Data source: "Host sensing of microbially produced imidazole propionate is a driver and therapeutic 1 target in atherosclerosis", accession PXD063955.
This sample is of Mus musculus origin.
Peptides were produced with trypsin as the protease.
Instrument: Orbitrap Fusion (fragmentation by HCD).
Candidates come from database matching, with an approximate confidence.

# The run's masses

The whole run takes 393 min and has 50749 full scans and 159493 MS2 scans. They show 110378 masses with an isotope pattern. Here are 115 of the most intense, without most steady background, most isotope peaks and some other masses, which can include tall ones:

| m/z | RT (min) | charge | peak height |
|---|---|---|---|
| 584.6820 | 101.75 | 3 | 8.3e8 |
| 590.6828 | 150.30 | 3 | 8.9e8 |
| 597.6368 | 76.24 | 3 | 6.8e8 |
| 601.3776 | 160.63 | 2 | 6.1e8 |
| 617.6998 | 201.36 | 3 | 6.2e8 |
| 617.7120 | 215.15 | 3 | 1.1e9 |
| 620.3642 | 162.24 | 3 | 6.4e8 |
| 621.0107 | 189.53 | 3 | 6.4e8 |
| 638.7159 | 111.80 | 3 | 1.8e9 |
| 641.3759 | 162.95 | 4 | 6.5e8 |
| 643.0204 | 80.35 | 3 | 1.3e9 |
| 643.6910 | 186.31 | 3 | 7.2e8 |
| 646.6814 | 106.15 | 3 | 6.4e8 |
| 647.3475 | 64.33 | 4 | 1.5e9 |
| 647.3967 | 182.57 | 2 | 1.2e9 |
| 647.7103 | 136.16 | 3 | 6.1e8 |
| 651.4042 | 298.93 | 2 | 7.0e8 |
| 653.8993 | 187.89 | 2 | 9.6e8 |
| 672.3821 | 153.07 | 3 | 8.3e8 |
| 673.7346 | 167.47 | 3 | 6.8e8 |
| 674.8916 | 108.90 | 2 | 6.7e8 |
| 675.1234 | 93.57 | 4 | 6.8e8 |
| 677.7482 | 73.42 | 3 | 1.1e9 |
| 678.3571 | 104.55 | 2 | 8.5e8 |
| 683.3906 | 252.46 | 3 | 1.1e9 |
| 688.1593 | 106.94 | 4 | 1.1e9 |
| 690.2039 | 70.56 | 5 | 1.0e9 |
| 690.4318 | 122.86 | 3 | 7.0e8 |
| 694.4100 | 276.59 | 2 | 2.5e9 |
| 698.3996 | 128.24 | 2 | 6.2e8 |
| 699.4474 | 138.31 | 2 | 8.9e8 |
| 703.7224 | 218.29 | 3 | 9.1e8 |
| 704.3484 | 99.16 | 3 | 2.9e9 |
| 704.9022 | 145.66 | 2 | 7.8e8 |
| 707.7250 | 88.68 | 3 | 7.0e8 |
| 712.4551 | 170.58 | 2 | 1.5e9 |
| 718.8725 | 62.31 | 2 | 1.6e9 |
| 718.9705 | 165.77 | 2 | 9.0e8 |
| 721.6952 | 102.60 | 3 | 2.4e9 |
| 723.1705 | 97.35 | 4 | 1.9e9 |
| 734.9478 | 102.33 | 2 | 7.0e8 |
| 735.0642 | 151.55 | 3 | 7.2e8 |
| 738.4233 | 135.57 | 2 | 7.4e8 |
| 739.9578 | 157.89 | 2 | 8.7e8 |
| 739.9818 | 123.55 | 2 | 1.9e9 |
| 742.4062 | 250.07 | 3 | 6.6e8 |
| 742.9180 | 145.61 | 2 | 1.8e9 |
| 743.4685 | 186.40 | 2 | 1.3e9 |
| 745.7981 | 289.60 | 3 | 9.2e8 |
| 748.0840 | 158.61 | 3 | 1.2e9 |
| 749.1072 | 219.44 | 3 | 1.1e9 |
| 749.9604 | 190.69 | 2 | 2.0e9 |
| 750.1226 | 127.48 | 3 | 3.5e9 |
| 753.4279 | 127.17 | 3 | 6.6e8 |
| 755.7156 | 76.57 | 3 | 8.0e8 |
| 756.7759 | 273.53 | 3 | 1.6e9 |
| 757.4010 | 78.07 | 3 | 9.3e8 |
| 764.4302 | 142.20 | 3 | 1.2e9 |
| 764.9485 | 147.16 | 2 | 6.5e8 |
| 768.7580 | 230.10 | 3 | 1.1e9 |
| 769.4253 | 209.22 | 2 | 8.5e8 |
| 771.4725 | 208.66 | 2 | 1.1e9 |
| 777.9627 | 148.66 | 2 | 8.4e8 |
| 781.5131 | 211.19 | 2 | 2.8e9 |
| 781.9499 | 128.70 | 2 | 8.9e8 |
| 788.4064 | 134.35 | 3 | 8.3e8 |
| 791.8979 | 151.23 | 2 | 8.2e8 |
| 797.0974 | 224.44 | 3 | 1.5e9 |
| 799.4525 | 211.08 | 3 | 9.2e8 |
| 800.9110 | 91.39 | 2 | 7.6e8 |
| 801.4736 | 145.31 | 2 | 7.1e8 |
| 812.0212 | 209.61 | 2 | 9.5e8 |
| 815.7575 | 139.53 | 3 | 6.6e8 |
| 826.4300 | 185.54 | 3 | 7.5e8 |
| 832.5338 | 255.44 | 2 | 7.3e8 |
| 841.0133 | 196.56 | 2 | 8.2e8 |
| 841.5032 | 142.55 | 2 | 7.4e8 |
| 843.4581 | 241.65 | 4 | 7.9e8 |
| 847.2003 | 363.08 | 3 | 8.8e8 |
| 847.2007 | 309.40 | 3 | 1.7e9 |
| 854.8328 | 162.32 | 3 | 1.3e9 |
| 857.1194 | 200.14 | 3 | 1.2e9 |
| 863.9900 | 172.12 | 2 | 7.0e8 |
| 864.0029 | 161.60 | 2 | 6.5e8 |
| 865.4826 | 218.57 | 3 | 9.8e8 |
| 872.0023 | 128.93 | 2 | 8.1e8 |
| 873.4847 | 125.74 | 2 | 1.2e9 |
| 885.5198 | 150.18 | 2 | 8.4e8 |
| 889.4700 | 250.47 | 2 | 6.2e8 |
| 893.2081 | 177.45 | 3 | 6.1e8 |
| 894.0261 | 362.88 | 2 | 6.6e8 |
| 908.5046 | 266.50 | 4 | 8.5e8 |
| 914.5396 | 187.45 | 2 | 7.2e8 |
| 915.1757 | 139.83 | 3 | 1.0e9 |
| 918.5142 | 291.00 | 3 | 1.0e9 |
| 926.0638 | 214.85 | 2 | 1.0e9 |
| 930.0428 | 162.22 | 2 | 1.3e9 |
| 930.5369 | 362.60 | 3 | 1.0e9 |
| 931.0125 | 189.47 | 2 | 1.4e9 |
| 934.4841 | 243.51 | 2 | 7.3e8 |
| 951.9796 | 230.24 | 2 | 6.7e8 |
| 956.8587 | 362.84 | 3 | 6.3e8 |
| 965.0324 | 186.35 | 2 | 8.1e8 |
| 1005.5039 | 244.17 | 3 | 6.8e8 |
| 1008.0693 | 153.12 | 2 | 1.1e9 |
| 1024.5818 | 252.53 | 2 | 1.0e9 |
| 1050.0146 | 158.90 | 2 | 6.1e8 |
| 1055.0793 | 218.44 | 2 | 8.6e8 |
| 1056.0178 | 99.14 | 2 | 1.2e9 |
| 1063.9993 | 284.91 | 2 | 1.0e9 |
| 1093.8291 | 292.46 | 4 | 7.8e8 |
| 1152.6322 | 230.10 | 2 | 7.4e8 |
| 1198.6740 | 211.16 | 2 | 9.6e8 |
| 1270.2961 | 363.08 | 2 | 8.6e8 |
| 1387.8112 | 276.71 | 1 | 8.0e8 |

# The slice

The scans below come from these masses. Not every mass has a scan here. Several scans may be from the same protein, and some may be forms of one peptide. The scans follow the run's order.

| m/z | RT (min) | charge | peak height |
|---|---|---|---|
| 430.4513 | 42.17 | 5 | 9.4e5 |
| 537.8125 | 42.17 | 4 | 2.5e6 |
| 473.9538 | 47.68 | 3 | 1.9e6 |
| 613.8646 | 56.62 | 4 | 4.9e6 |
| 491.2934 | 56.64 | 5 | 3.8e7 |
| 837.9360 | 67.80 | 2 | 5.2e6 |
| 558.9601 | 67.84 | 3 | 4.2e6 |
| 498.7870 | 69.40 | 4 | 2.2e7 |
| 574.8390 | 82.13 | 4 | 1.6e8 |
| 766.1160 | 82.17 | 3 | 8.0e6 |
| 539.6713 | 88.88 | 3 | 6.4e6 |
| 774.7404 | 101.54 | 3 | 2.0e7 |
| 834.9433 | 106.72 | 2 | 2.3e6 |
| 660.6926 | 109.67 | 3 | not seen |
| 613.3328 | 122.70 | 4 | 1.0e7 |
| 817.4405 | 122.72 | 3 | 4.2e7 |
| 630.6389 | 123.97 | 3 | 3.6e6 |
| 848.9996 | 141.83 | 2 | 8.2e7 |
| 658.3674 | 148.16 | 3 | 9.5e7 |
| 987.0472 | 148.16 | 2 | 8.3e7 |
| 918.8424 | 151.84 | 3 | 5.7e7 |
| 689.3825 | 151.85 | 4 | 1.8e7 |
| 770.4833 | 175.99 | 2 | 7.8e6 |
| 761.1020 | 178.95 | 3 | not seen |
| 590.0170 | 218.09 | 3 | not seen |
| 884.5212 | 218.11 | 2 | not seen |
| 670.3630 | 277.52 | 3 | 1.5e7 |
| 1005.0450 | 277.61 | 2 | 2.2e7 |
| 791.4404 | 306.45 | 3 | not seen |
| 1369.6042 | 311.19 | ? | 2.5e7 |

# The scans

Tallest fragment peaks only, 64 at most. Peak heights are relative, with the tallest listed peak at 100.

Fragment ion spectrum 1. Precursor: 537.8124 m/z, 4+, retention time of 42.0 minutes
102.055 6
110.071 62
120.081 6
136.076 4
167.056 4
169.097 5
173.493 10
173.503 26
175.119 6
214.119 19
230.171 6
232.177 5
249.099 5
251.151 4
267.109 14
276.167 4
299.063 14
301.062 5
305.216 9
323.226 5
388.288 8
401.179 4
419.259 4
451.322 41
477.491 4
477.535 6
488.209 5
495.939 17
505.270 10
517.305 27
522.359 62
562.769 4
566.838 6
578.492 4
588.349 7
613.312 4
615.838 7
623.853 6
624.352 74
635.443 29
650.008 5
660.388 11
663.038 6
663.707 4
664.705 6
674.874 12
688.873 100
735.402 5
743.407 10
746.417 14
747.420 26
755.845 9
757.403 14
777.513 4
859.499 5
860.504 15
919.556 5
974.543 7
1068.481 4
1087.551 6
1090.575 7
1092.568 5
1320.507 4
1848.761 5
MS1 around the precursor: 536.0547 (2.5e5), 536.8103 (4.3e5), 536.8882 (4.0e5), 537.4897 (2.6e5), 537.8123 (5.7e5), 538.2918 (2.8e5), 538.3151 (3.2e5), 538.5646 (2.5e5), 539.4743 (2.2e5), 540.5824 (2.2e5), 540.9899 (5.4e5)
Annotation:
451.322	y1
522.359	y2
635.443	y3
401.179	b3
488.209	b4
517.305	b6++
566.838	b7++
624.352	b8++
688.873	b9++
757.403	b10++
505.270	b10+++
615.838	b8-NH3++
249.099	internal-EH-H2O
251.151	internal-HL
267.109	internal-EH
102.055	Imm-E
110.071	Imm-H
305.216	whole tag
Candidate peptides:
* RDESLK(+304.21)VDEHLAK(+304.21)	0.99
Source protein: Annexin A3 (Anxa3, O35639)

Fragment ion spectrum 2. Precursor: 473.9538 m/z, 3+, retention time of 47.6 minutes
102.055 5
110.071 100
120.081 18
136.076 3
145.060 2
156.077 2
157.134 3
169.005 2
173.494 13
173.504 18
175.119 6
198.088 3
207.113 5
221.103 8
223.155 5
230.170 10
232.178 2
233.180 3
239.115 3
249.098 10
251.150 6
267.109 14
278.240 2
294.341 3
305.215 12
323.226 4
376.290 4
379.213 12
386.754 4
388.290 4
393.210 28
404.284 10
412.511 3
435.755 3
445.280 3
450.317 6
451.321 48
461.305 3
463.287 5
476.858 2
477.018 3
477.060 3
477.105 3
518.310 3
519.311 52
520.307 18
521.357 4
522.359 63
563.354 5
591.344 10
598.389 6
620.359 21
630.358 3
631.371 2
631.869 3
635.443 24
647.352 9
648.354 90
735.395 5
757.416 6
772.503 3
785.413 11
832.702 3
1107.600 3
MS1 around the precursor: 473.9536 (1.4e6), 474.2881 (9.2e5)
Compared with scan 1, the neutral mass is about 728.38 Da lighter. The peaks in common include that scan's y1, y2 and y3. Moved by the same mass, divided by the ion's charge: scan 1's b10++ to 393.210 (b4++ here).
Annotation:
451.321	y1
522.359	y2
635.443	y3
772.503	y4
386.754	y4++
404.284	b1
519.311	b2
648.354	b3
785.413	b4
393.210	b4++
376.290	a1
620.359	a3
757.416	a4
223.155	internal-HL-CO
239.115	internal-EH-CO
249.098	internal-EH-H2O
251.150	internal-HL
267.109	internal-EH
102.055	Imm-E
110.071	Imm-H
305.215	whole tag
Candidate peptides:
* (+304.21)-VDEHLAK(+304.21)	0.99
Source protein: Annexin A3 (Anxa3, O35639)

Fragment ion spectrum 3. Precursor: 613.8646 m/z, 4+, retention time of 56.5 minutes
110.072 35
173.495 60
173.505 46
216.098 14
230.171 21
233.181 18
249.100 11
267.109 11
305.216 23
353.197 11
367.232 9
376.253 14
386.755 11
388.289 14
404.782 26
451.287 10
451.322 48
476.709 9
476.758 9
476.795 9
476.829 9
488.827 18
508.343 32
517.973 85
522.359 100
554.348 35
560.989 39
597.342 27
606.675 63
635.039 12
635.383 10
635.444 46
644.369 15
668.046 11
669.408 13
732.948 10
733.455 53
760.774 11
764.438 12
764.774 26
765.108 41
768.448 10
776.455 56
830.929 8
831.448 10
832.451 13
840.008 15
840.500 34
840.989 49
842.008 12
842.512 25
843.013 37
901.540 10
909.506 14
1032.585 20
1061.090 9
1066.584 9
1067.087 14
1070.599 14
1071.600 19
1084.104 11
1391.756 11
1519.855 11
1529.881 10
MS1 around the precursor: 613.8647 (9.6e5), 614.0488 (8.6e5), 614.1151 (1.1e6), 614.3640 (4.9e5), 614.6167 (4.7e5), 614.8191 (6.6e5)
Against scan 1, the neutral mass is about 304.21 Da heavier. Shared peaks include that scan's y1, y2 and y3. Shifted by that mass, divided by the ion's charge: that scan's b6++ to 669.408, b8++ to 776.455, b10++ to 909.506, b10+++ to 606.675.
Annotation:
451.322	y1
522.359	y2
635.444	y3
386.755	y4++
901.540	y5
554.348	y9+++
353.197	b3++
669.408	b6++
776.455	b8++
517.973	b8+++
560.989	b9+++
909.506	b10++
606.675	b10+++
644.369	b11+++
668.046	b12+++
249.100	internal-EH-H2O
267.109	internal-EH
110.072	Imm-H
305.216	whole tag
Candidate peptides:
* (+304.21)-RDESLK(+304.21)VDEHLAK(+304.21)	0.99
Source protein: Annexin A3 (Anxa3, O35639)

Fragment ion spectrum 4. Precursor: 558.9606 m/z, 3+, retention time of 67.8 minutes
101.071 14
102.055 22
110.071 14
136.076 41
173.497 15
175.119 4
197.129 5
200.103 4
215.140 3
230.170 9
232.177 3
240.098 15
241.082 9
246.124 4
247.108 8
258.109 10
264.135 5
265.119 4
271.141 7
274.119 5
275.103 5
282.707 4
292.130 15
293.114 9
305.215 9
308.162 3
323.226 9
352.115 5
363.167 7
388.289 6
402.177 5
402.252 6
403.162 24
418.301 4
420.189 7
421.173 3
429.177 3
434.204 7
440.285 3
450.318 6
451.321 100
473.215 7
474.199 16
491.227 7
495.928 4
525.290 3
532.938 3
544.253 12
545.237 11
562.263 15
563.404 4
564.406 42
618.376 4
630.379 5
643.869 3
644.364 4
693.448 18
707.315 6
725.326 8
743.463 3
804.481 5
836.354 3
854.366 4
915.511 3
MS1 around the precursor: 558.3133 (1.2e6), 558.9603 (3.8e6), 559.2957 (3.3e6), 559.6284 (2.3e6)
Annotation:
451.321	y1
564.406	y2
282.707	y2++
693.448	y3
292.130	b2
420.189	b3
491.227	b4
562.263	b5
725.326	b6
854.366	b7
804.481	y4-NH3
402.252	y4-H2O++
274.119	b2-H2O
275.103	b2-NH3
402.177	b3-H2O
403.162	b3-NH3
473.215	b4-H2O
474.199	b4-NH3
544.253	b5-H2O
545.237	b5-NH3
707.315	b6-H2O
836.354	b7-H2O
101.071	a1
264.135	a2
200.103	internal-QA
240.098	internal-EQ-H2O
258.109	internal-EQ
265.119	internal-YE-CO
271.141	internal-QAA
293.114	internal-YE
363.167	internal-YQA
421.173	internal-YEQ
434.204	internal-YQAA
102.055	Imm-E
136.076	Imm-Y
305.215	whole tag
Candidate peptides:
* QYQAAYEQELK(+304.21)	0.99
Source protein: Annexin A3 (Anxa3, O35639)

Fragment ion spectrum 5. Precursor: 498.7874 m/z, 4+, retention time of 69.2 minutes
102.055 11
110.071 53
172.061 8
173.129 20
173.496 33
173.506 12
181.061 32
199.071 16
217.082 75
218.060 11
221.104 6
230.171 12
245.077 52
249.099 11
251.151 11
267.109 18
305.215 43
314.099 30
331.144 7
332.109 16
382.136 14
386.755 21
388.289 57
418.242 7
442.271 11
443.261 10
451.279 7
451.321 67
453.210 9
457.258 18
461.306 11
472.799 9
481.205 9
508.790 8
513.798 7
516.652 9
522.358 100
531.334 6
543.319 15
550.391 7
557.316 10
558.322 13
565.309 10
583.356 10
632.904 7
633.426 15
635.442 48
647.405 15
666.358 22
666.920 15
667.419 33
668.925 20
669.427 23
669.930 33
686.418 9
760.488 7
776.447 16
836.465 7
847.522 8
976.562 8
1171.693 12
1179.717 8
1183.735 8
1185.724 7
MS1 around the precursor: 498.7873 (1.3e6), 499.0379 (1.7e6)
Against scan 1, the neutral mass is about 156.10 Da lighter. The peaks in common include scan 1's y1, y2 and y3. Shifted by that mass: that scan's b3 to 245.077 (b2 here), b4 to 332.109 (b3 here).
Annotation:
451.321	y1
522.358	y2
635.442	y3
386.755	y4++
451.279	y5++
508.790	y6++
558.322	y7++
516.652	y8+++
583.356	y10+++
245.077	b2
332.109	b3
976.562	b6
442.271	y5-H2O++
314.099	b3-H2O
217.082	a2
249.099	internal-EH-H2O
251.151	internal-HL
267.109	internal-EH
382.136	internal-DEH
481.205	internal-VDEH
633.426	internal-SLK(+304.21)
647.405	internal-K(+304.21)VD
760.488	internal-LK(+304.21)VD
776.447	internal-K(+304.21)VDE
102.055	Imm-E
110.071	Imm-H
305.215	whole tag
Candidate peptides:
* DESLK(+304.21)VDEHLAK(+304.21)	0.99
Source protein: Annexin A3 (Anxa3, O35639)

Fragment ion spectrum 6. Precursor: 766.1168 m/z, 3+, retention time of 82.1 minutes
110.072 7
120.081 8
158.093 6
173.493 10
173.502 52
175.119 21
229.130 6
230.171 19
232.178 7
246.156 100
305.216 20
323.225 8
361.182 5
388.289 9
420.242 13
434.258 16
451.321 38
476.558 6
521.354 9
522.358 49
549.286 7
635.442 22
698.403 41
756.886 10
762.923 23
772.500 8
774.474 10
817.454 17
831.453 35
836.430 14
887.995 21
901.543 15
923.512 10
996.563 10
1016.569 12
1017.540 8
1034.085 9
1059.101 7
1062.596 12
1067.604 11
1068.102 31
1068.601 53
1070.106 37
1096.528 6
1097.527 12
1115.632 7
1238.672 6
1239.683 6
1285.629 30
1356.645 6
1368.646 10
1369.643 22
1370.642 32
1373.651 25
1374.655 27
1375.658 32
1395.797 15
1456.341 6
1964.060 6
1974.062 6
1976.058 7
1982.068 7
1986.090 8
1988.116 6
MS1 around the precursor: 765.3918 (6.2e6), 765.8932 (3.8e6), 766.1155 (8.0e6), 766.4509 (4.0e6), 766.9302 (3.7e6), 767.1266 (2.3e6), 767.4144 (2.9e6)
Against scan 5, this peptide measures about 304.21 Da heavier. The peaks in common include scan 5's y1, y2 and y3. Moved by the same mass: that scan's b2 to 549.286.
Annotation:
451.321	y1
522.358	y2
635.442	y3
772.500	y4
901.543	y5
1016.569	y6
1115.632	y7
774.474	y8++
420.242	b1
549.286	b2
1395.797	b7
698.403	b7++
762.923	b8++
831.453	b9++
887.995	b10++
923.512	b11++
110.072	Imm-H
305.216	whole tag
Candidate peptides:
* (+304.21)-DESLK(+304.21)VDEHLAK(+304.21)	0.99
Source protein: Annexin A3 (Anxa3, O35639)

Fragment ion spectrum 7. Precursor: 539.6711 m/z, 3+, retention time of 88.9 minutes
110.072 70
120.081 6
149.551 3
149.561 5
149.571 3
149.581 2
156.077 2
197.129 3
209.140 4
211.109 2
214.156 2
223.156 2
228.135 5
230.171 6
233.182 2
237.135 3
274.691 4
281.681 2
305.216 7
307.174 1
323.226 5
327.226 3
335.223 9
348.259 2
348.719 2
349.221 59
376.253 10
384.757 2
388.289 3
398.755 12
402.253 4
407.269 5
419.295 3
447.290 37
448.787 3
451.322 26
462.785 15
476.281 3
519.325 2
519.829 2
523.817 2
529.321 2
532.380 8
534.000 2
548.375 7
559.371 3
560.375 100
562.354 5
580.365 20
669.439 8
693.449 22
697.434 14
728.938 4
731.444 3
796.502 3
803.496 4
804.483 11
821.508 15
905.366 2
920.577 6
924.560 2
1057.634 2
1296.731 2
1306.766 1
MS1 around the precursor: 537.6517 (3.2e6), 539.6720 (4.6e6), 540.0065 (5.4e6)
Annotation:
451.322	y1
580.365	y2
693.449	y3
821.508	y4
920.577	y5
1057.634	y6
529.321	y6++
376.253	b1
447.290	b2
560.375	b3
697.434	b4
349.221	b4++
796.502	b5
398.755	b5++
924.560	b6
462.785	b6++
519.325	b7++
562.354	y2-H2O
281.681	y2-H2O++
803.496	y4-H2O
804.483	y4-NH3
402.253	y4-H2O++
348.259	a1
419.295	a2
532.380	a3
669.439	a4
534.000	p-NH3+++
209.140	internal-HV-CO
228.135	internal-VQ
237.135	internal-HV
110.072	Imm-H
305.216	whole tag
519.829	b7++ 13C
Candidate peptides:
* (+304.21)-AALHVQLEK(+304.21)	0.99
Source protein: RB1-inducible coiled-coil protein 1 (Rb1cc1, Q9ESK9)

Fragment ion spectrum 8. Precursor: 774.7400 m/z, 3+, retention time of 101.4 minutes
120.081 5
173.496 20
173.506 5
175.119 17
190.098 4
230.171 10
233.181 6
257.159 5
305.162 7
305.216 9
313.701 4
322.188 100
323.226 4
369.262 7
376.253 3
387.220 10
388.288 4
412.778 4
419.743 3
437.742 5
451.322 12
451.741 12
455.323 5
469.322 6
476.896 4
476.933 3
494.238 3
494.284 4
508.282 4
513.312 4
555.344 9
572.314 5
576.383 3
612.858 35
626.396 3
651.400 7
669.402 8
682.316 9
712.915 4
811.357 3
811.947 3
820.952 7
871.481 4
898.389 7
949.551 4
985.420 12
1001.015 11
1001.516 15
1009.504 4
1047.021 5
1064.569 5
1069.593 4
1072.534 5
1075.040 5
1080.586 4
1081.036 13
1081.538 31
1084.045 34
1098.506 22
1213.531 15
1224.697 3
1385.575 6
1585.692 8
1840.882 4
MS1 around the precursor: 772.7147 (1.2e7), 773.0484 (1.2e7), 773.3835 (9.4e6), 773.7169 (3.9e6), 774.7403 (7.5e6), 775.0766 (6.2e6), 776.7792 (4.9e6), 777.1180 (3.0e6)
Annotation:
175.119	y1
322.188	y2
494.238	y4
682.316	y6
811.357	y7
898.389	y8
985.420	y9
1098.506	y10
1213.531	y11
1385.575	y13
1585.692	y15
369.262	b1++
412.778	b2++
469.322	b3++
555.344	b5++
1224.697	b6
612.858	b6++
669.402	b7++
712.915	b8++
820.952	b10++
871.481	b11++
1001.015	b14++
305.162	y2-NH3
811.947	b10-H2O++
120.081	Imm-F
305.216	whole tag
1001.516	b14++ 13C
Candidate peptides:
* (+304.21)-K(+304.21)SLGDDISSETSGDFR	0.99
Source protein: Annexin A3 (Anxa3, O35639)

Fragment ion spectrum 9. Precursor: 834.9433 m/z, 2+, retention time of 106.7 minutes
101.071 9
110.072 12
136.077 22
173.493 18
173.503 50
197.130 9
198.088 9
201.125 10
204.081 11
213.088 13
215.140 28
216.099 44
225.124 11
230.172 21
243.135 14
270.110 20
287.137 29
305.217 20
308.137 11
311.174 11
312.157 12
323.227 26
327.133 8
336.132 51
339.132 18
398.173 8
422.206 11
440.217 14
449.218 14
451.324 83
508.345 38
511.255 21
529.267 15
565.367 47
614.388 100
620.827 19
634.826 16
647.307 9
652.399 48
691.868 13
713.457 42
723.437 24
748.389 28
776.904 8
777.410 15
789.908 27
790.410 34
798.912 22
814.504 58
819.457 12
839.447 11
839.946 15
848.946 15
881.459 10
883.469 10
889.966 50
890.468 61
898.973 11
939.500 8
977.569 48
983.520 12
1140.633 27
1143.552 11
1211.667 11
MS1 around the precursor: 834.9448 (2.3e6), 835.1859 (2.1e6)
Annotation:
451.324	y1
614.388	y2
713.457	y3
814.504	y4
977.569	y5
1140.633	y6
1211.667	y7
243.135	b2
529.267	b5
225.124	b2-H2O
312.157	b3-H2O
440.217	b4-H2O
511.255	b5-H2O
215.140	a2
287.137	internal-SQA
398.173	internal-AYY
101.071	Imm-Q
136.077	Imm-Y
305.217	whole tag
Candidate peptides:
* EISQAYYTVYK(+304.21)	0.99
Source protein: Annexin A3 (Anxa3, O35639)

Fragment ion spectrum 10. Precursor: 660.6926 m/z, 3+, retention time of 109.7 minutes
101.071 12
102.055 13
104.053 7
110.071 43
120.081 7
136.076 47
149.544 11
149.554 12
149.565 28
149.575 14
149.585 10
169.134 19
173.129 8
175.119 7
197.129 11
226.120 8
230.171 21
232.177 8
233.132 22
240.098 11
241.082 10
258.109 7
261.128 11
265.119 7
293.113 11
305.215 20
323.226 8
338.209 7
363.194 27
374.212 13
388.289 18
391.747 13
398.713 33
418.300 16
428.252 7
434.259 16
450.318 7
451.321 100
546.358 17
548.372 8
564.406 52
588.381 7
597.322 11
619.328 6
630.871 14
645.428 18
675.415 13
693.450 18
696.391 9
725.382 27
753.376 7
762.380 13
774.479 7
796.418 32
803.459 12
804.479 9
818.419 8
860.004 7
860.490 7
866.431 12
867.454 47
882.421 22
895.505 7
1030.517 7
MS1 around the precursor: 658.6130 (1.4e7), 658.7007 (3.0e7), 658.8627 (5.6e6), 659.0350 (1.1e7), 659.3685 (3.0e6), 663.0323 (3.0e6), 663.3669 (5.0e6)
Relative to scan 4, the neutral mass is about 305.20 Da heavier. Recurring here: scan 4's y1, y2 and y3. Shifted by that mass: scan 4's b2 to 597.322, b3 to 725.382, b4 to 796.418, b5 to 867.454, b6 to 1030.517.
Annotation:
451.321	y1
564.406	y2
693.450	y3
434.259	b1
597.322	b2
725.382	b3
796.418	b4
867.454	b5
1030.517	b6
804.479	y4-NH3
101.071	Imm-Q
102.055	Imm-E
136.076	Imm-Y
305.215	whole tag
Candidate peptides:
* (+304.21)-Q(+0.98)YQAAYEQELK(+304.21)	0.99
Source protein: Annexin A3 (Anxa3, O35639)

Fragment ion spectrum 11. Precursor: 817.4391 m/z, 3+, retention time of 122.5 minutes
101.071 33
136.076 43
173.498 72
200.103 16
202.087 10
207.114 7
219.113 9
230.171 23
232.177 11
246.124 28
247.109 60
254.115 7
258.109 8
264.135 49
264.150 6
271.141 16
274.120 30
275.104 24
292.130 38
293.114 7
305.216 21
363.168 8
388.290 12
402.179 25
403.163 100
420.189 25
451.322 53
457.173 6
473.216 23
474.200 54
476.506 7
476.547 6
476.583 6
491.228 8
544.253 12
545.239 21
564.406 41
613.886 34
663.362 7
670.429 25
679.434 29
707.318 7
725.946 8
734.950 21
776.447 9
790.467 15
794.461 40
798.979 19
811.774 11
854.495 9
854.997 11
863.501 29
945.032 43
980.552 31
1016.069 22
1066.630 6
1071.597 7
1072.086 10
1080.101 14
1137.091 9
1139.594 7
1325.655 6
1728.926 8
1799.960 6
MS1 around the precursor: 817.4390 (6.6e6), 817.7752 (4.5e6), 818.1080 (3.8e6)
Compared with scan 4, this peptide measures about 775.44 Da heavier. Shared peaks include that scan's b2, b3, b4, y1 and y2. Shifted by that mass, divided by the ion's charge: that scan's y2++ to 670.429 (y6++ here).
Annotation:
451.322	y1
564.406	y2
679.434	y3
794.461	y4
613.886	y5++
670.429	y6++
734.950	y7++
798.979	y8++
863.501	y9++
945.032	y10++
980.552	y11++
1016.069	y12++
1080.101	y13++
292.130	b2
420.189	b3
491.228	b4
776.447	y4-H2O
725.946	y7-H2O++
790.467	y8-NH3++
854.495	y9-H2O++
274.120	b2-H2O
275.104	b2-NH3
402.179	b3-H2O
403.163	b3-NH3
473.216	b4-H2O
474.200	b4-NH3
544.253	b5-H2O
545.239	b5-NH3
707.318	b6-H2O
101.071	a1
264.135	a2
811.774	p-NH3+++
200.103	internal-QA
258.109	internal-EQ
271.141	internal-QAA
293.114	internal-YE
363.168	internal-YQA
663.362	internal-K(+304.21)DD
136.076	Imm-Y
305.216	whole tag
854.997	y9-H2O++ 13C
Candidate peptides:
* QYQAAYEQELK(+304.21)DDLK(+304.21)	0.99
Source protein: Annexin A3 (Anxa3, O35639)

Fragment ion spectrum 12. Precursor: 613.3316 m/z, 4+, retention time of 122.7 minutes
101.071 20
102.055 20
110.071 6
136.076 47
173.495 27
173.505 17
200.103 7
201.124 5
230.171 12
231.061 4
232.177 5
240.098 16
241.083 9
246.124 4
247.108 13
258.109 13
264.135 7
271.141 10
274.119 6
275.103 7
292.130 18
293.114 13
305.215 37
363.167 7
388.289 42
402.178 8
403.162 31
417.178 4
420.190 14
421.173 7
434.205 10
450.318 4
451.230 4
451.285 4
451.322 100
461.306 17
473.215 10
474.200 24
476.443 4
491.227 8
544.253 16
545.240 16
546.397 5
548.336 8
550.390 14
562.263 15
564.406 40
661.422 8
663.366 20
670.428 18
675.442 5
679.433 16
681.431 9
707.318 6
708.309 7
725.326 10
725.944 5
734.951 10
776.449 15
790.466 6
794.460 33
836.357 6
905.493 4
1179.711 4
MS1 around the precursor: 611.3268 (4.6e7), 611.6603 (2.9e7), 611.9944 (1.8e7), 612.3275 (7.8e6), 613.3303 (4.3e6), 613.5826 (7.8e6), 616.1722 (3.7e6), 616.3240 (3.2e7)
Same neutral mass as scan 11, at another charge and at about the same time. The peaks in common include scan 11's b3, b4, y1, y2, y3, y4, y6++ and y7++.
Annotation:
451.322	y1
564.406	y2
679.433	y3
794.460	y4
670.428	y6++
734.951	y7++
292.130	b2
420.190	b3
491.227	b4
562.263	b5
725.326	b6
546.397	y2-H2O
661.422	y3-H2O
776.449	y4-H2O
725.944	y7-H2O++
790.466	y8-NH3++
274.119	b2-H2O
275.103	b2-NH3
402.178	b3-H2O
403.162	b3-NH3
473.215	b4-H2O
474.200	b4-NH3
544.253	b5-H2O
545.240	b5-NH3
707.318	b6-H2O
836.357	b7-H2O
101.071	a1
264.135	a2
200.103	internal-QA
231.061	internal-DD
240.098	internal-EQ-H2O
258.109	internal-EQ
271.141	internal-QAA
293.114	internal-YE
363.167	internal-YQA
421.173	internal-YEQ
434.205	internal-YQAA
548.336	internal-K(+304.21)D
663.366	internal-K(+304.21)DD
675.442	internal-ELK(+304.21)
102.055	Imm-E
136.076	Imm-Y
305.215	whole tag
Candidate peptides:
* QYQAAYEQELK(+304.21)DDLK(+304.21)	0.99
Source protein: Annexin A3 (Anxa3, O35639)

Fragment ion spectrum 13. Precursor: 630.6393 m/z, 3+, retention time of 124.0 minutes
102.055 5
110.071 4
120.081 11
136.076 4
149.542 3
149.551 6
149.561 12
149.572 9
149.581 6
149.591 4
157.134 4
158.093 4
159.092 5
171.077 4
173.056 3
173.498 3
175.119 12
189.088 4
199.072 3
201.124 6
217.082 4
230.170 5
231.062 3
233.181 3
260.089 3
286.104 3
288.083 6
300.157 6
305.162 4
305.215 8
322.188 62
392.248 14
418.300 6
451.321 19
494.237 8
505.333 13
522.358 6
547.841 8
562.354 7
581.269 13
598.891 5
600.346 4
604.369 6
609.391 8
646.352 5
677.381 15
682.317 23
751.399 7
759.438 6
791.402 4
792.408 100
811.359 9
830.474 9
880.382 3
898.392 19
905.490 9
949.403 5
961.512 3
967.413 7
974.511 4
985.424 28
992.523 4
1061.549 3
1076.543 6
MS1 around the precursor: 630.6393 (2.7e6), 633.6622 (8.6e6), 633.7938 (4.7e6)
Compared with scan 8, the neutral mass is about 432.30 Da lighter. Shared peaks include scan 8's y1, y2, y4, y6, y7, y8 and y9. Shifted by that mass: scan 8's b6 to 792.408 (b5 here).
Annotation:
175.119	y1
322.188	y2
494.237	y4
581.269	y5
682.317	y6
811.359	y7
898.392	y8
985.424	y9
392.248	b1
505.333	b2
562.354	b3
677.381	b4
792.408	b5
905.490	b6
992.523	b7
158.093	y1-NH3
305.162	y2-NH3
880.382	y8-H2O
967.413	y9-H2O
974.511	b7-H2O
1061.549	b8-H2O
171.077	internal-TS-H2O
173.056	internal-GD
189.088	internal-TS
199.072	internal-SE-H2O
201.124	internal-IS
217.082	internal-SE
231.062	internal-DD
260.089	internal-SGD
288.083	internal-GDD
102.055	Imm-E
120.081	Imm-F
305.215	whole tag
Candidate peptides:
* (+304.21)-SLGDDISSETSGDFR	0.99
Source protein: Annexin A3 (Anxa3, O35639)

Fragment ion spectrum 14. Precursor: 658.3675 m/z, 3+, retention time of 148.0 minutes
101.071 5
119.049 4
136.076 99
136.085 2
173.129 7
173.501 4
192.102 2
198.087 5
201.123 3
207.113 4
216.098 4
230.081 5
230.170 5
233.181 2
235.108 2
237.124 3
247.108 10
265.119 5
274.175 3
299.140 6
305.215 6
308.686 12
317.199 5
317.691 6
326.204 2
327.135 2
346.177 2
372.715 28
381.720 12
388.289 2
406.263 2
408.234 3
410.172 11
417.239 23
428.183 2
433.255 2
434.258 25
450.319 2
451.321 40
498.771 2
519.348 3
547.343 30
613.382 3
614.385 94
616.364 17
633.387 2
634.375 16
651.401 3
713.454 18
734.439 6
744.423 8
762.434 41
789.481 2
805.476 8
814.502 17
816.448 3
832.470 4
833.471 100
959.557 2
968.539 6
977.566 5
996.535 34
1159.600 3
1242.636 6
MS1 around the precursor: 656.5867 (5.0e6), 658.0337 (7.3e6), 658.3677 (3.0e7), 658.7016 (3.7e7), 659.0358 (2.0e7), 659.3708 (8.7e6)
Relative to scan 9, this peptide measures about 304.21 Da heavier. Recurring here: scan 9's y1, y2, y3, y4 and y5. Moved by the same mass: scan 9's b2 to 547.343, b5 to 833.471.
Annotation:
451.321	y1
614.385	y2
713.454	y3
814.502	y4
977.566	y5
434.258	b1
547.343	b2
634.375	b3
762.434	b4
833.471	b5
996.535	b6
1159.600	b7
959.557	y5-H2O
616.364	b3-H2O
744.423	b4-H2O
816.448	b5-NH3
1242.636	b8-H2O
406.263	a1
519.348	a2
734.439	a4
805.476	a5
968.539	a6
173.129	internal-IS-CO
198.087	internal-SQ-H2O
201.123	internal-IS
207.113	internal-AY-CO
216.098	internal-SQ
235.108	internal-AY
237.124	internal-YT-CO
247.108	internal-YT-H2O
265.119	internal-YT
299.140	internal-YY-CO
327.135	internal-YY
410.172	internal-YYT-H2O
428.183	internal-YYT
101.071	Imm-Q
136.076	Imm-Y
305.215	whole tag
Candidate peptides:
* (+304.21)-EISQAYYTVYK(+304.21)	0.99
Source protein: Annexin A3 (Anxa3, O35639)

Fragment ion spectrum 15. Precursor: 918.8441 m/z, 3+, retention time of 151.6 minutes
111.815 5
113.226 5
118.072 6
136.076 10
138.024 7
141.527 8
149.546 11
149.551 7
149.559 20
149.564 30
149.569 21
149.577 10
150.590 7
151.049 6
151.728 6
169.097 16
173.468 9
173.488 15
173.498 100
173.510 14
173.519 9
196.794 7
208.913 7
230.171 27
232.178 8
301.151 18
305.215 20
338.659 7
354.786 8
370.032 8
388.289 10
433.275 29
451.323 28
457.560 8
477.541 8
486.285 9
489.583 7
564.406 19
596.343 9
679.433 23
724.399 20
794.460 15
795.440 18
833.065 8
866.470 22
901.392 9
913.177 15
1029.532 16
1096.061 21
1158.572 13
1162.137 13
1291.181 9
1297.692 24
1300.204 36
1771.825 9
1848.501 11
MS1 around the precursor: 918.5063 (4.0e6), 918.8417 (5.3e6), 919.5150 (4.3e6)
Against scan 12, this peptide measures about 304.21 Da heavier. The peaks in common include scan 12's y1, y2, y3 and y4. Moved by the same mass: that scan's b2 to 596.343, b3 to 724.399, b4 to 795.440, b5 to 866.470, b6 to 1029.532.
Annotation:
451.323	y1
564.406	y2
679.433	y3
794.460	y4
433.275	b1
596.343	b2
724.399	b3
795.440	b4
866.470	b5
1029.532	b6
1158.572	b7
1096.061	b13++
913.177	p-NH3+++
136.076	Imm-Y
305.215	whole tag
Candidate peptides:
* (+304.21)-QYQAAYEQELK(+304.21)DDLK(+304.21)	0.99
Source protein: Annexin A3 (Anxa3, O35639)

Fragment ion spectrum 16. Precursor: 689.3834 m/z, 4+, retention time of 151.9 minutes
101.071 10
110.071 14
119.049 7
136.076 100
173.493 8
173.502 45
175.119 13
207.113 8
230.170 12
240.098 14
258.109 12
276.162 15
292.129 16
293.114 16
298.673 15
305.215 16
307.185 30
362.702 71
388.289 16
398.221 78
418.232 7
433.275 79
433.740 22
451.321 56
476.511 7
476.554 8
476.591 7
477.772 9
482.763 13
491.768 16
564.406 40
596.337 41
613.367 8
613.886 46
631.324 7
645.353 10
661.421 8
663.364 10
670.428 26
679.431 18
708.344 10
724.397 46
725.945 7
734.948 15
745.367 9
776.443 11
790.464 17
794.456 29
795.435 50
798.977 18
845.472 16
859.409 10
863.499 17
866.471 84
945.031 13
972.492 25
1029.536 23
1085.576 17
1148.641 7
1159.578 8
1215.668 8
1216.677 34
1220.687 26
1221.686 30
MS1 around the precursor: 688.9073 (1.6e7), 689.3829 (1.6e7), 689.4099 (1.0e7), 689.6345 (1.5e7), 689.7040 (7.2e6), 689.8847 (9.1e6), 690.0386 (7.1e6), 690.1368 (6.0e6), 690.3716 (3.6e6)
The same neutral mass as scan 15, at another charge and at about the same time. Recurring here: that scan's b3, b4, b5, b6, y1, y2, y3 and y4.
Annotation:
451.321	y1
564.406	y2
679.431	y3
794.456	y4
613.886	y5++
670.428	y6++
734.948	y7++
798.977	y8++
863.499	y9++
945.031	y10++
433.275	b1
596.337	b2
724.397	b3
795.435	b4
866.471	b5
1029.536	b6
661.421	y3-H2O
776.443	y4-H2O
725.945	y7-H2O++
790.464	y8-NH3++
240.098	internal-EQ-H2O
258.109	internal-EQ
292.129	internal-YQ
293.114	internal-YE
663.364	internal-K(+304.21)DD
101.071	Imm-Q
136.076	Imm-Y
305.215	whole tag
Candidate peptides:
* (+304.21)-QYQAAYEQELK(+304.21)DDLK(+304.21)	0.99
Source protein: Annexin A3 (Anxa3, O35639)
Probably co-isolated: (+304.21)-NPEISHLLNNPDIMR/3 at m/z 689.70, with y1 175.119, y5 631.324, b3 645.353, y6 745.367, b5 845.472, y7 859.409, y8 972.492, y9 1085.576

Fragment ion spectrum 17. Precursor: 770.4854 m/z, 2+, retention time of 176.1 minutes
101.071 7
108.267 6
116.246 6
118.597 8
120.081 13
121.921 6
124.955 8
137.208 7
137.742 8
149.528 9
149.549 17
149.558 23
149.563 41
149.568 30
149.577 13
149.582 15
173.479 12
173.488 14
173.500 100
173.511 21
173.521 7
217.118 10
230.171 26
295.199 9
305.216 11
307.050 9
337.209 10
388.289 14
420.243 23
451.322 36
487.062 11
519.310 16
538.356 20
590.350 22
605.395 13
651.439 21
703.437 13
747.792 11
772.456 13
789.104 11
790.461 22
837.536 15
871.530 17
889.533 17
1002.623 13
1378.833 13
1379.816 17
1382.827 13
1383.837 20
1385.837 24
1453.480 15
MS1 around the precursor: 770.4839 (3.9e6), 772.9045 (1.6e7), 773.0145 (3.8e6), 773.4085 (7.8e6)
Annotation:
451.322	y1
538.356	y2
651.439	y3
837.536	y5
420.243	b1
519.310	b2
590.350	b3
703.437	b4
790.461	b5
889.533	b6
1002.623	b7
772.456	b5-H2O
871.530	b6-H2O
305.216	whole tag
Candidate peptides:
* (+304.21)-DVALSVLSK(+304.21)	0.99
Source protein: Cell division cycle protein 27 homolog (Cdc27, A2A6Q5)

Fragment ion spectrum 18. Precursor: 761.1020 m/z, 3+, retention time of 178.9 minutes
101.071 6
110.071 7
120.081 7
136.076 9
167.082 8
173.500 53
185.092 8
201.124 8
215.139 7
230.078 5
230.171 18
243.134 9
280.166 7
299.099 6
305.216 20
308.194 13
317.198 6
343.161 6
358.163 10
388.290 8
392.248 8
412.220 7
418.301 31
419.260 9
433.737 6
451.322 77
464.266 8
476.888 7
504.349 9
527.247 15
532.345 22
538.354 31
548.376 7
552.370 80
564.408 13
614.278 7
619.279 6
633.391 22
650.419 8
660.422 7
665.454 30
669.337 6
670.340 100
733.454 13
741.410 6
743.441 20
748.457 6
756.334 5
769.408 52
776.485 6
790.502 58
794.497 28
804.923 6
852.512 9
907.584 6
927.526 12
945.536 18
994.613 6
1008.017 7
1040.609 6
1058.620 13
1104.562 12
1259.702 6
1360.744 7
Annotation:
451.322	y1
552.370	y2
665.454	y3
794.497	y4
907.584	y5
994.613	y6
419.260	b2
532.345	b3
633.391	b4
945.536	b7
1058.620	b8
776.485	y4-H2O
743.441	b5-H2O
927.526	b7-H2O
1040.609	b8-H2O
504.349	a3
343.161	internal-IND
412.220	internal-PSIN
527.247	internal-PSIND
614.278	internal-PSINDS
101.071	Imm-Q
305.216	whole tag
Candidate peptides:
* (+304.21)-GGLTQPSINDSLEITK(+304.21)	0.99
Source protein: Cell division cycle protein 27 homolog (Cdc27, A2A6Q5)

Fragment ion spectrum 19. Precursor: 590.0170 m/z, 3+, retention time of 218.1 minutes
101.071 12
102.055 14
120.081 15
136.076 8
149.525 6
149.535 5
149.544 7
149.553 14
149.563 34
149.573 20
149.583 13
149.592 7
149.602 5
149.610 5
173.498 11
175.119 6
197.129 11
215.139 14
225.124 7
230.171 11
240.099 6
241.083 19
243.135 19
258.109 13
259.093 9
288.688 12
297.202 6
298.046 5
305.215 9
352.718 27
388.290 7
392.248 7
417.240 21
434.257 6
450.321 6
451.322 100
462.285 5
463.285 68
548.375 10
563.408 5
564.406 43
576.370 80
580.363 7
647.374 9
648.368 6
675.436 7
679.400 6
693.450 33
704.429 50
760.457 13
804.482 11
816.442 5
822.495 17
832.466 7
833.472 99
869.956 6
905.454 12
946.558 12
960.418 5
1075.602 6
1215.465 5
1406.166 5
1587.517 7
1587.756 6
Annotation:
451.322	y1
564.406	y2
693.450	y3
822.495	y4
392.248	b1
463.285	b2
576.370	b3
704.429	b4
833.472	b5
946.558	b6
1075.602	b7
675.436	y3-H2O
804.482	y4-H2O
816.442	b5-NH3
548.375	a3
215.139	internal-EL-CO
225.124	internal-EL-H2O
240.099	internal-QE-H2O
241.083	internal-EE-H2O
243.135	internal-EL
258.109	internal-QE
259.093	internal-EE
101.071	Imm-Q
102.055	Imm-E
305.215	whole tag
Candidate peptides:
* (+304.21)-SALQELEELK(+304.21)	0.99
Source protein: Cell division cycle protein 27 homolog (Cdc27, A2A6Q5)

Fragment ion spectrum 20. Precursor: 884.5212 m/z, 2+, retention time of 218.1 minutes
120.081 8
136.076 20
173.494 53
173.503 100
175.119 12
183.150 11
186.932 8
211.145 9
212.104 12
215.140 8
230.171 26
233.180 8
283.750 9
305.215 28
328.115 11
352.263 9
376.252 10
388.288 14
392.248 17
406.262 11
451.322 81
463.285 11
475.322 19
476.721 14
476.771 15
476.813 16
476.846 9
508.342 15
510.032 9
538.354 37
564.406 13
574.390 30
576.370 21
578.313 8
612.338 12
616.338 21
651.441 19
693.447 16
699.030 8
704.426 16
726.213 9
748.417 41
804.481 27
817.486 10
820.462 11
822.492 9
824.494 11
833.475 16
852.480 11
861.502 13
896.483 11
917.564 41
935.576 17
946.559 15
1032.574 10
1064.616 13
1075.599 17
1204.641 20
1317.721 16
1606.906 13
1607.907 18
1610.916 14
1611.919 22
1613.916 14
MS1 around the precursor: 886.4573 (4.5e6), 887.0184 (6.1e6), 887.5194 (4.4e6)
The same neutral mass as scan 19, in a different charge state and at about the same time. Recurring here: scan 19's b4, b5, b6, b7, y1, y2, y3 and y4.
Annotation:
451.322	y1
564.406	y2
693.447	y3
822.492	y4
935.576	y5
1064.616	y6
392.248	b1
463.285	b2
576.370	b3
704.426	b4
833.475	b5
946.559	b6
1075.599	b7
1204.641	b8
1317.721	b9
804.481	y4-H2O
917.564	y5-H2O
305.215	whole tag
Candidate peptides:
* (+304.21)-SALQELEELK(+304.21)	0.99
Source protein: Cell division cycle protein 27 homolog (Cdc27, A2A6Q5)

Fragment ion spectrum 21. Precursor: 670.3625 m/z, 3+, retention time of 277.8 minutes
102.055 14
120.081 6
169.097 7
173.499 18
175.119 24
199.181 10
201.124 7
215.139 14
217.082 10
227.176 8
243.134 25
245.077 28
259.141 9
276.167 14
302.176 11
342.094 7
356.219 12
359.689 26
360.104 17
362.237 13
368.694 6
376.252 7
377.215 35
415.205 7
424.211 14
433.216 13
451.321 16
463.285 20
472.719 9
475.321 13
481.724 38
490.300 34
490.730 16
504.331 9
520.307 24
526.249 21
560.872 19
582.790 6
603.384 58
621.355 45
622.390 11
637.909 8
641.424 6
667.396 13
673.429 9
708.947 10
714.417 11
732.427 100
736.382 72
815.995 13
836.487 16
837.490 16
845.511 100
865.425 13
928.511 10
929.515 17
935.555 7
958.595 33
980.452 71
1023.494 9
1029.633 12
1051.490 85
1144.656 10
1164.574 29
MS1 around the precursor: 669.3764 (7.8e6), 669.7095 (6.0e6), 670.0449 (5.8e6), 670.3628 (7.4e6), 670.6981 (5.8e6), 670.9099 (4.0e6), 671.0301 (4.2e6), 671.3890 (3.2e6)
Annotation:
175.119	y1
276.167	y2
377.215	y3
490.300	y4
603.384	y5
732.427	y6
845.511	y7
958.595	y8
1029.633	y9
1144.656	y10
362.237	b1
463.285	b2
520.307	b3
621.355	b4
736.382	b5
865.425	b6
980.452	b7
1051.490	b8
1164.574	b9
259.141	y2-NH3
714.417	y6-H2O
1023.494	a8
199.181	internal-LI-CO
215.139	internal-LT
217.082	internal-TD
227.176	internal-LI
243.134	internal-IE
245.077	internal-DE
342.094	internal-DED-H2O
356.219	internal-LIE
360.104	internal-DED
102.055	Imm-E
Candidate peptides:
* (+304.21)-GTGTDEDALIEILTTR	0.99
Source protein: Annexin A3 (Anxa3, O35639)

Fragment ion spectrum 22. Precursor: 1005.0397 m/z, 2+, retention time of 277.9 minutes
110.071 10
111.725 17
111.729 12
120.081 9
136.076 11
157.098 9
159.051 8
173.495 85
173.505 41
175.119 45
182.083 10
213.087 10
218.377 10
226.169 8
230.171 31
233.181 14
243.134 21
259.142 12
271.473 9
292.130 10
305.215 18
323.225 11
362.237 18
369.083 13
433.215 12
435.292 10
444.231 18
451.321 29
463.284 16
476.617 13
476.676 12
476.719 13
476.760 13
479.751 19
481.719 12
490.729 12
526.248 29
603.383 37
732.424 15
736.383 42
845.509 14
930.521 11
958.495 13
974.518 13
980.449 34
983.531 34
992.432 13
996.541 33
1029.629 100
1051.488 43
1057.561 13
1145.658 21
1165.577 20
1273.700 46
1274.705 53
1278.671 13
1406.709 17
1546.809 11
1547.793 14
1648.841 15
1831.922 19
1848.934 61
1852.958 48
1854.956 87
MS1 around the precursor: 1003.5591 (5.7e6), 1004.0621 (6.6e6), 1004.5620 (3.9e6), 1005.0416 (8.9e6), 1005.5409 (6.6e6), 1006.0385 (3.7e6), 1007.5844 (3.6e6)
Same neutral mass as scan 21, in a different charge state and at about the same time. Recurring here: scan 21's b5, b7, b8, y1, y5, y6, y7 and y9.
Annotation:
175.119	y1
603.383	y5
732.424	y6
845.509	y7
1029.629	y9
1273.700	y11
1546.809	y14
362.237	b1
463.284	b2
736.383	b5
980.449	b7
1051.488	b8
1406.709	b11
259.142	y2-NH3
435.292	a2
305.215	whole tag
1274.705	y11 13C
Candidate peptides:
* (+304.21)-GTGTDEDALIEILTTR	0.99
Source protein: Annexin A3 (Anxa3, O35639)

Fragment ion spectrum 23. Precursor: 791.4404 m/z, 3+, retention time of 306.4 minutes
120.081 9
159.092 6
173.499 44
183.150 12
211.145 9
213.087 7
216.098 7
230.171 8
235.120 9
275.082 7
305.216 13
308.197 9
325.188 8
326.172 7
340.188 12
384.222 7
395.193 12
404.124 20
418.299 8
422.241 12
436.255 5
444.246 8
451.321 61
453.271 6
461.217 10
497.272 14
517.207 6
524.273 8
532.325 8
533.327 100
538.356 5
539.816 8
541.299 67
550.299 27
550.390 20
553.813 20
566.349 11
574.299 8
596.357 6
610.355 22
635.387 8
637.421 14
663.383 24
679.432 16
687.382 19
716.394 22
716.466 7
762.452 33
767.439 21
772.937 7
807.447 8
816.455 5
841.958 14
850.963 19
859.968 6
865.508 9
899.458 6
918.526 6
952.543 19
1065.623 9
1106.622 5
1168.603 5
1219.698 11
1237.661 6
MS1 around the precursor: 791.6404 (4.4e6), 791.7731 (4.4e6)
Annotation:
444.246	y4
541.299	y5
418.299	b1
533.327	b2
767.439	b4
384.222	b4++
497.272	b6++
1106.622	b7
553.813	b7++
1219.698	b8
610.355	b8++
716.394	b10++
772.937	b11++
816.455	b12++
859.968	b13++
216.098	y2-H2O
524.273	y5-NH3
807.447	b12-H2O++
850.963	b13-H2O++
308.197	internal-LPP
325.188	internal-PIN
326.172	internal-LPD
340.188	internal-PEL
422.241	internal-PPIN
453.271	internal-PELL
461.217	internal-PHPE
574.299	internal-PHPEL
687.382	internal-PHPELL
305.216	whole tag
Candidate peptides:
* (+304.21)-LDPHPELLPDLSSLPPINT	0.99
Source protein: Isoform 2 of Histone-lysine N-methyltransferase EHMT2 (Ehmt2, Q9Z148-2) (or a close relative)

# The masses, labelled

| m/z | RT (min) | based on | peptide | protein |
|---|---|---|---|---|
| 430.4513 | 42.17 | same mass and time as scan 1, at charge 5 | RDESLK(+304.21)VDEHLAK(+304.21) | Anxa3 |
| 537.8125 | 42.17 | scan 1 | RDESLK(+304.21)VDEHLAK(+304.21) | Anxa3 |
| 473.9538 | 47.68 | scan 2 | (+304.21)-VDEHLAK(+304.21) | Anxa3 |
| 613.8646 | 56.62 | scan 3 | (+304.21)-RDESLK(+304.21)VDEHLAK(+304.21) | Anxa3 |
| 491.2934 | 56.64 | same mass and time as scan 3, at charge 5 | (+304.21)-RDESLK(+304.21)VDEHLAK(+304.21) | Anxa3 |
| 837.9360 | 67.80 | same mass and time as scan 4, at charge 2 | QYQAAYEQELK(+304.21) | Anxa3 |
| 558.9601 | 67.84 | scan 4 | QYQAAYEQELK(+304.21) | Anxa3 |
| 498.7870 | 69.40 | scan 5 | DESLK(+304.21)VDEHLAK(+304.21) | Anxa3 |
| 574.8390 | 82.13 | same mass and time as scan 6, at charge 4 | (+304.21)-DESLK(+304.21)VDEHLAK(+304.21) | Anxa3 |
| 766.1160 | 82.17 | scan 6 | (+304.21)-DESLK(+304.21)VDEHLAK(+304.21) | Anxa3 |
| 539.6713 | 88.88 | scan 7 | (+304.21)-AALHVQLEK(+304.21) | Rb1cc1 |
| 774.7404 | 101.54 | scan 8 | (+304.21)-K(+304.21)SLGDDISSETSGDFR | Anxa3 |
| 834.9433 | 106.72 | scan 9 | EISQAYYTVYK(+304.21) | Anxa3 |
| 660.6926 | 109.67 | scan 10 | (+304.21)-Q(+0.98)YQAAYEQELK(+304.21) | Anxa3 |
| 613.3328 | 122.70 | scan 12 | QYQAAYEQELK(+304.21)DDLK(+304.21) | Anxa3 |
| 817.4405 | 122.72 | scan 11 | QYQAAYEQELK(+304.21)DDLK(+304.21) | Anxa3 |
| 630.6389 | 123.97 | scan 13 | (+304.21)-SLGDDISSETSGDFR | Anxa3 |
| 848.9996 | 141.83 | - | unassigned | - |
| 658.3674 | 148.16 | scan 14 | (+304.21)-EISQAYYTVYK(+304.21) | Anxa3 |
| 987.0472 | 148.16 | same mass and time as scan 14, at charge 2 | (+304.21)-EISQAYYTVYK(+304.21) | Anxa3 |
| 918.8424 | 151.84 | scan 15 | (+304.21)-QYQAAYEQELK(+304.21)DDLK(+304.21) | Anxa3 |
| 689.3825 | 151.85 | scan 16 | (+304.21)-QYQAAYEQELK(+304.21)DDLK(+304.21) | Anxa3 |
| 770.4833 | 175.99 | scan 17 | (+304.21)-DVALSVLSK(+304.21) | Cdc27 |
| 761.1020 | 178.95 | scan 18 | (+304.21)-GGLTQPSINDSLEITK(+304.21) | Cdc27 |
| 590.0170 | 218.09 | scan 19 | (+304.21)-SALQELEELK(+304.21) | Cdc27 |
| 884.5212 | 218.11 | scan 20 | (+304.21)-SALQELEELK(+304.21) | Cdc27 |
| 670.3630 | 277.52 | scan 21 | (+304.21)-GTGTDEDALIEILTTR | Anxa3 |
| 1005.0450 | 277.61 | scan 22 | (+304.21)-GTGTDEDALIEILTTR | Anxa3 |
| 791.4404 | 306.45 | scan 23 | (+304.21)-LDPHPELLPDLSSLPPINT | Ehmt2 (or a close relative) |
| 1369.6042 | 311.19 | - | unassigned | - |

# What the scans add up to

- Scans 1, 2, 3, 4, 5, 6, 8, 9, 10, 11, 12, 13, 14, 15, 16, 21 and 22: 9 peptides of Annexin A3 (Anxa3, O35639). These scans cover residues 59-73, 105-120, 127-153 and 164-176 of its 323 residues.
- Scans 17, 18, 19 and 20: 3 peptides of Cell division cycle protein 27 homolog (Cdc27, A2A6Q5). These scans cover residues 417-432, 550-558 and 722-731 of its 825 residues.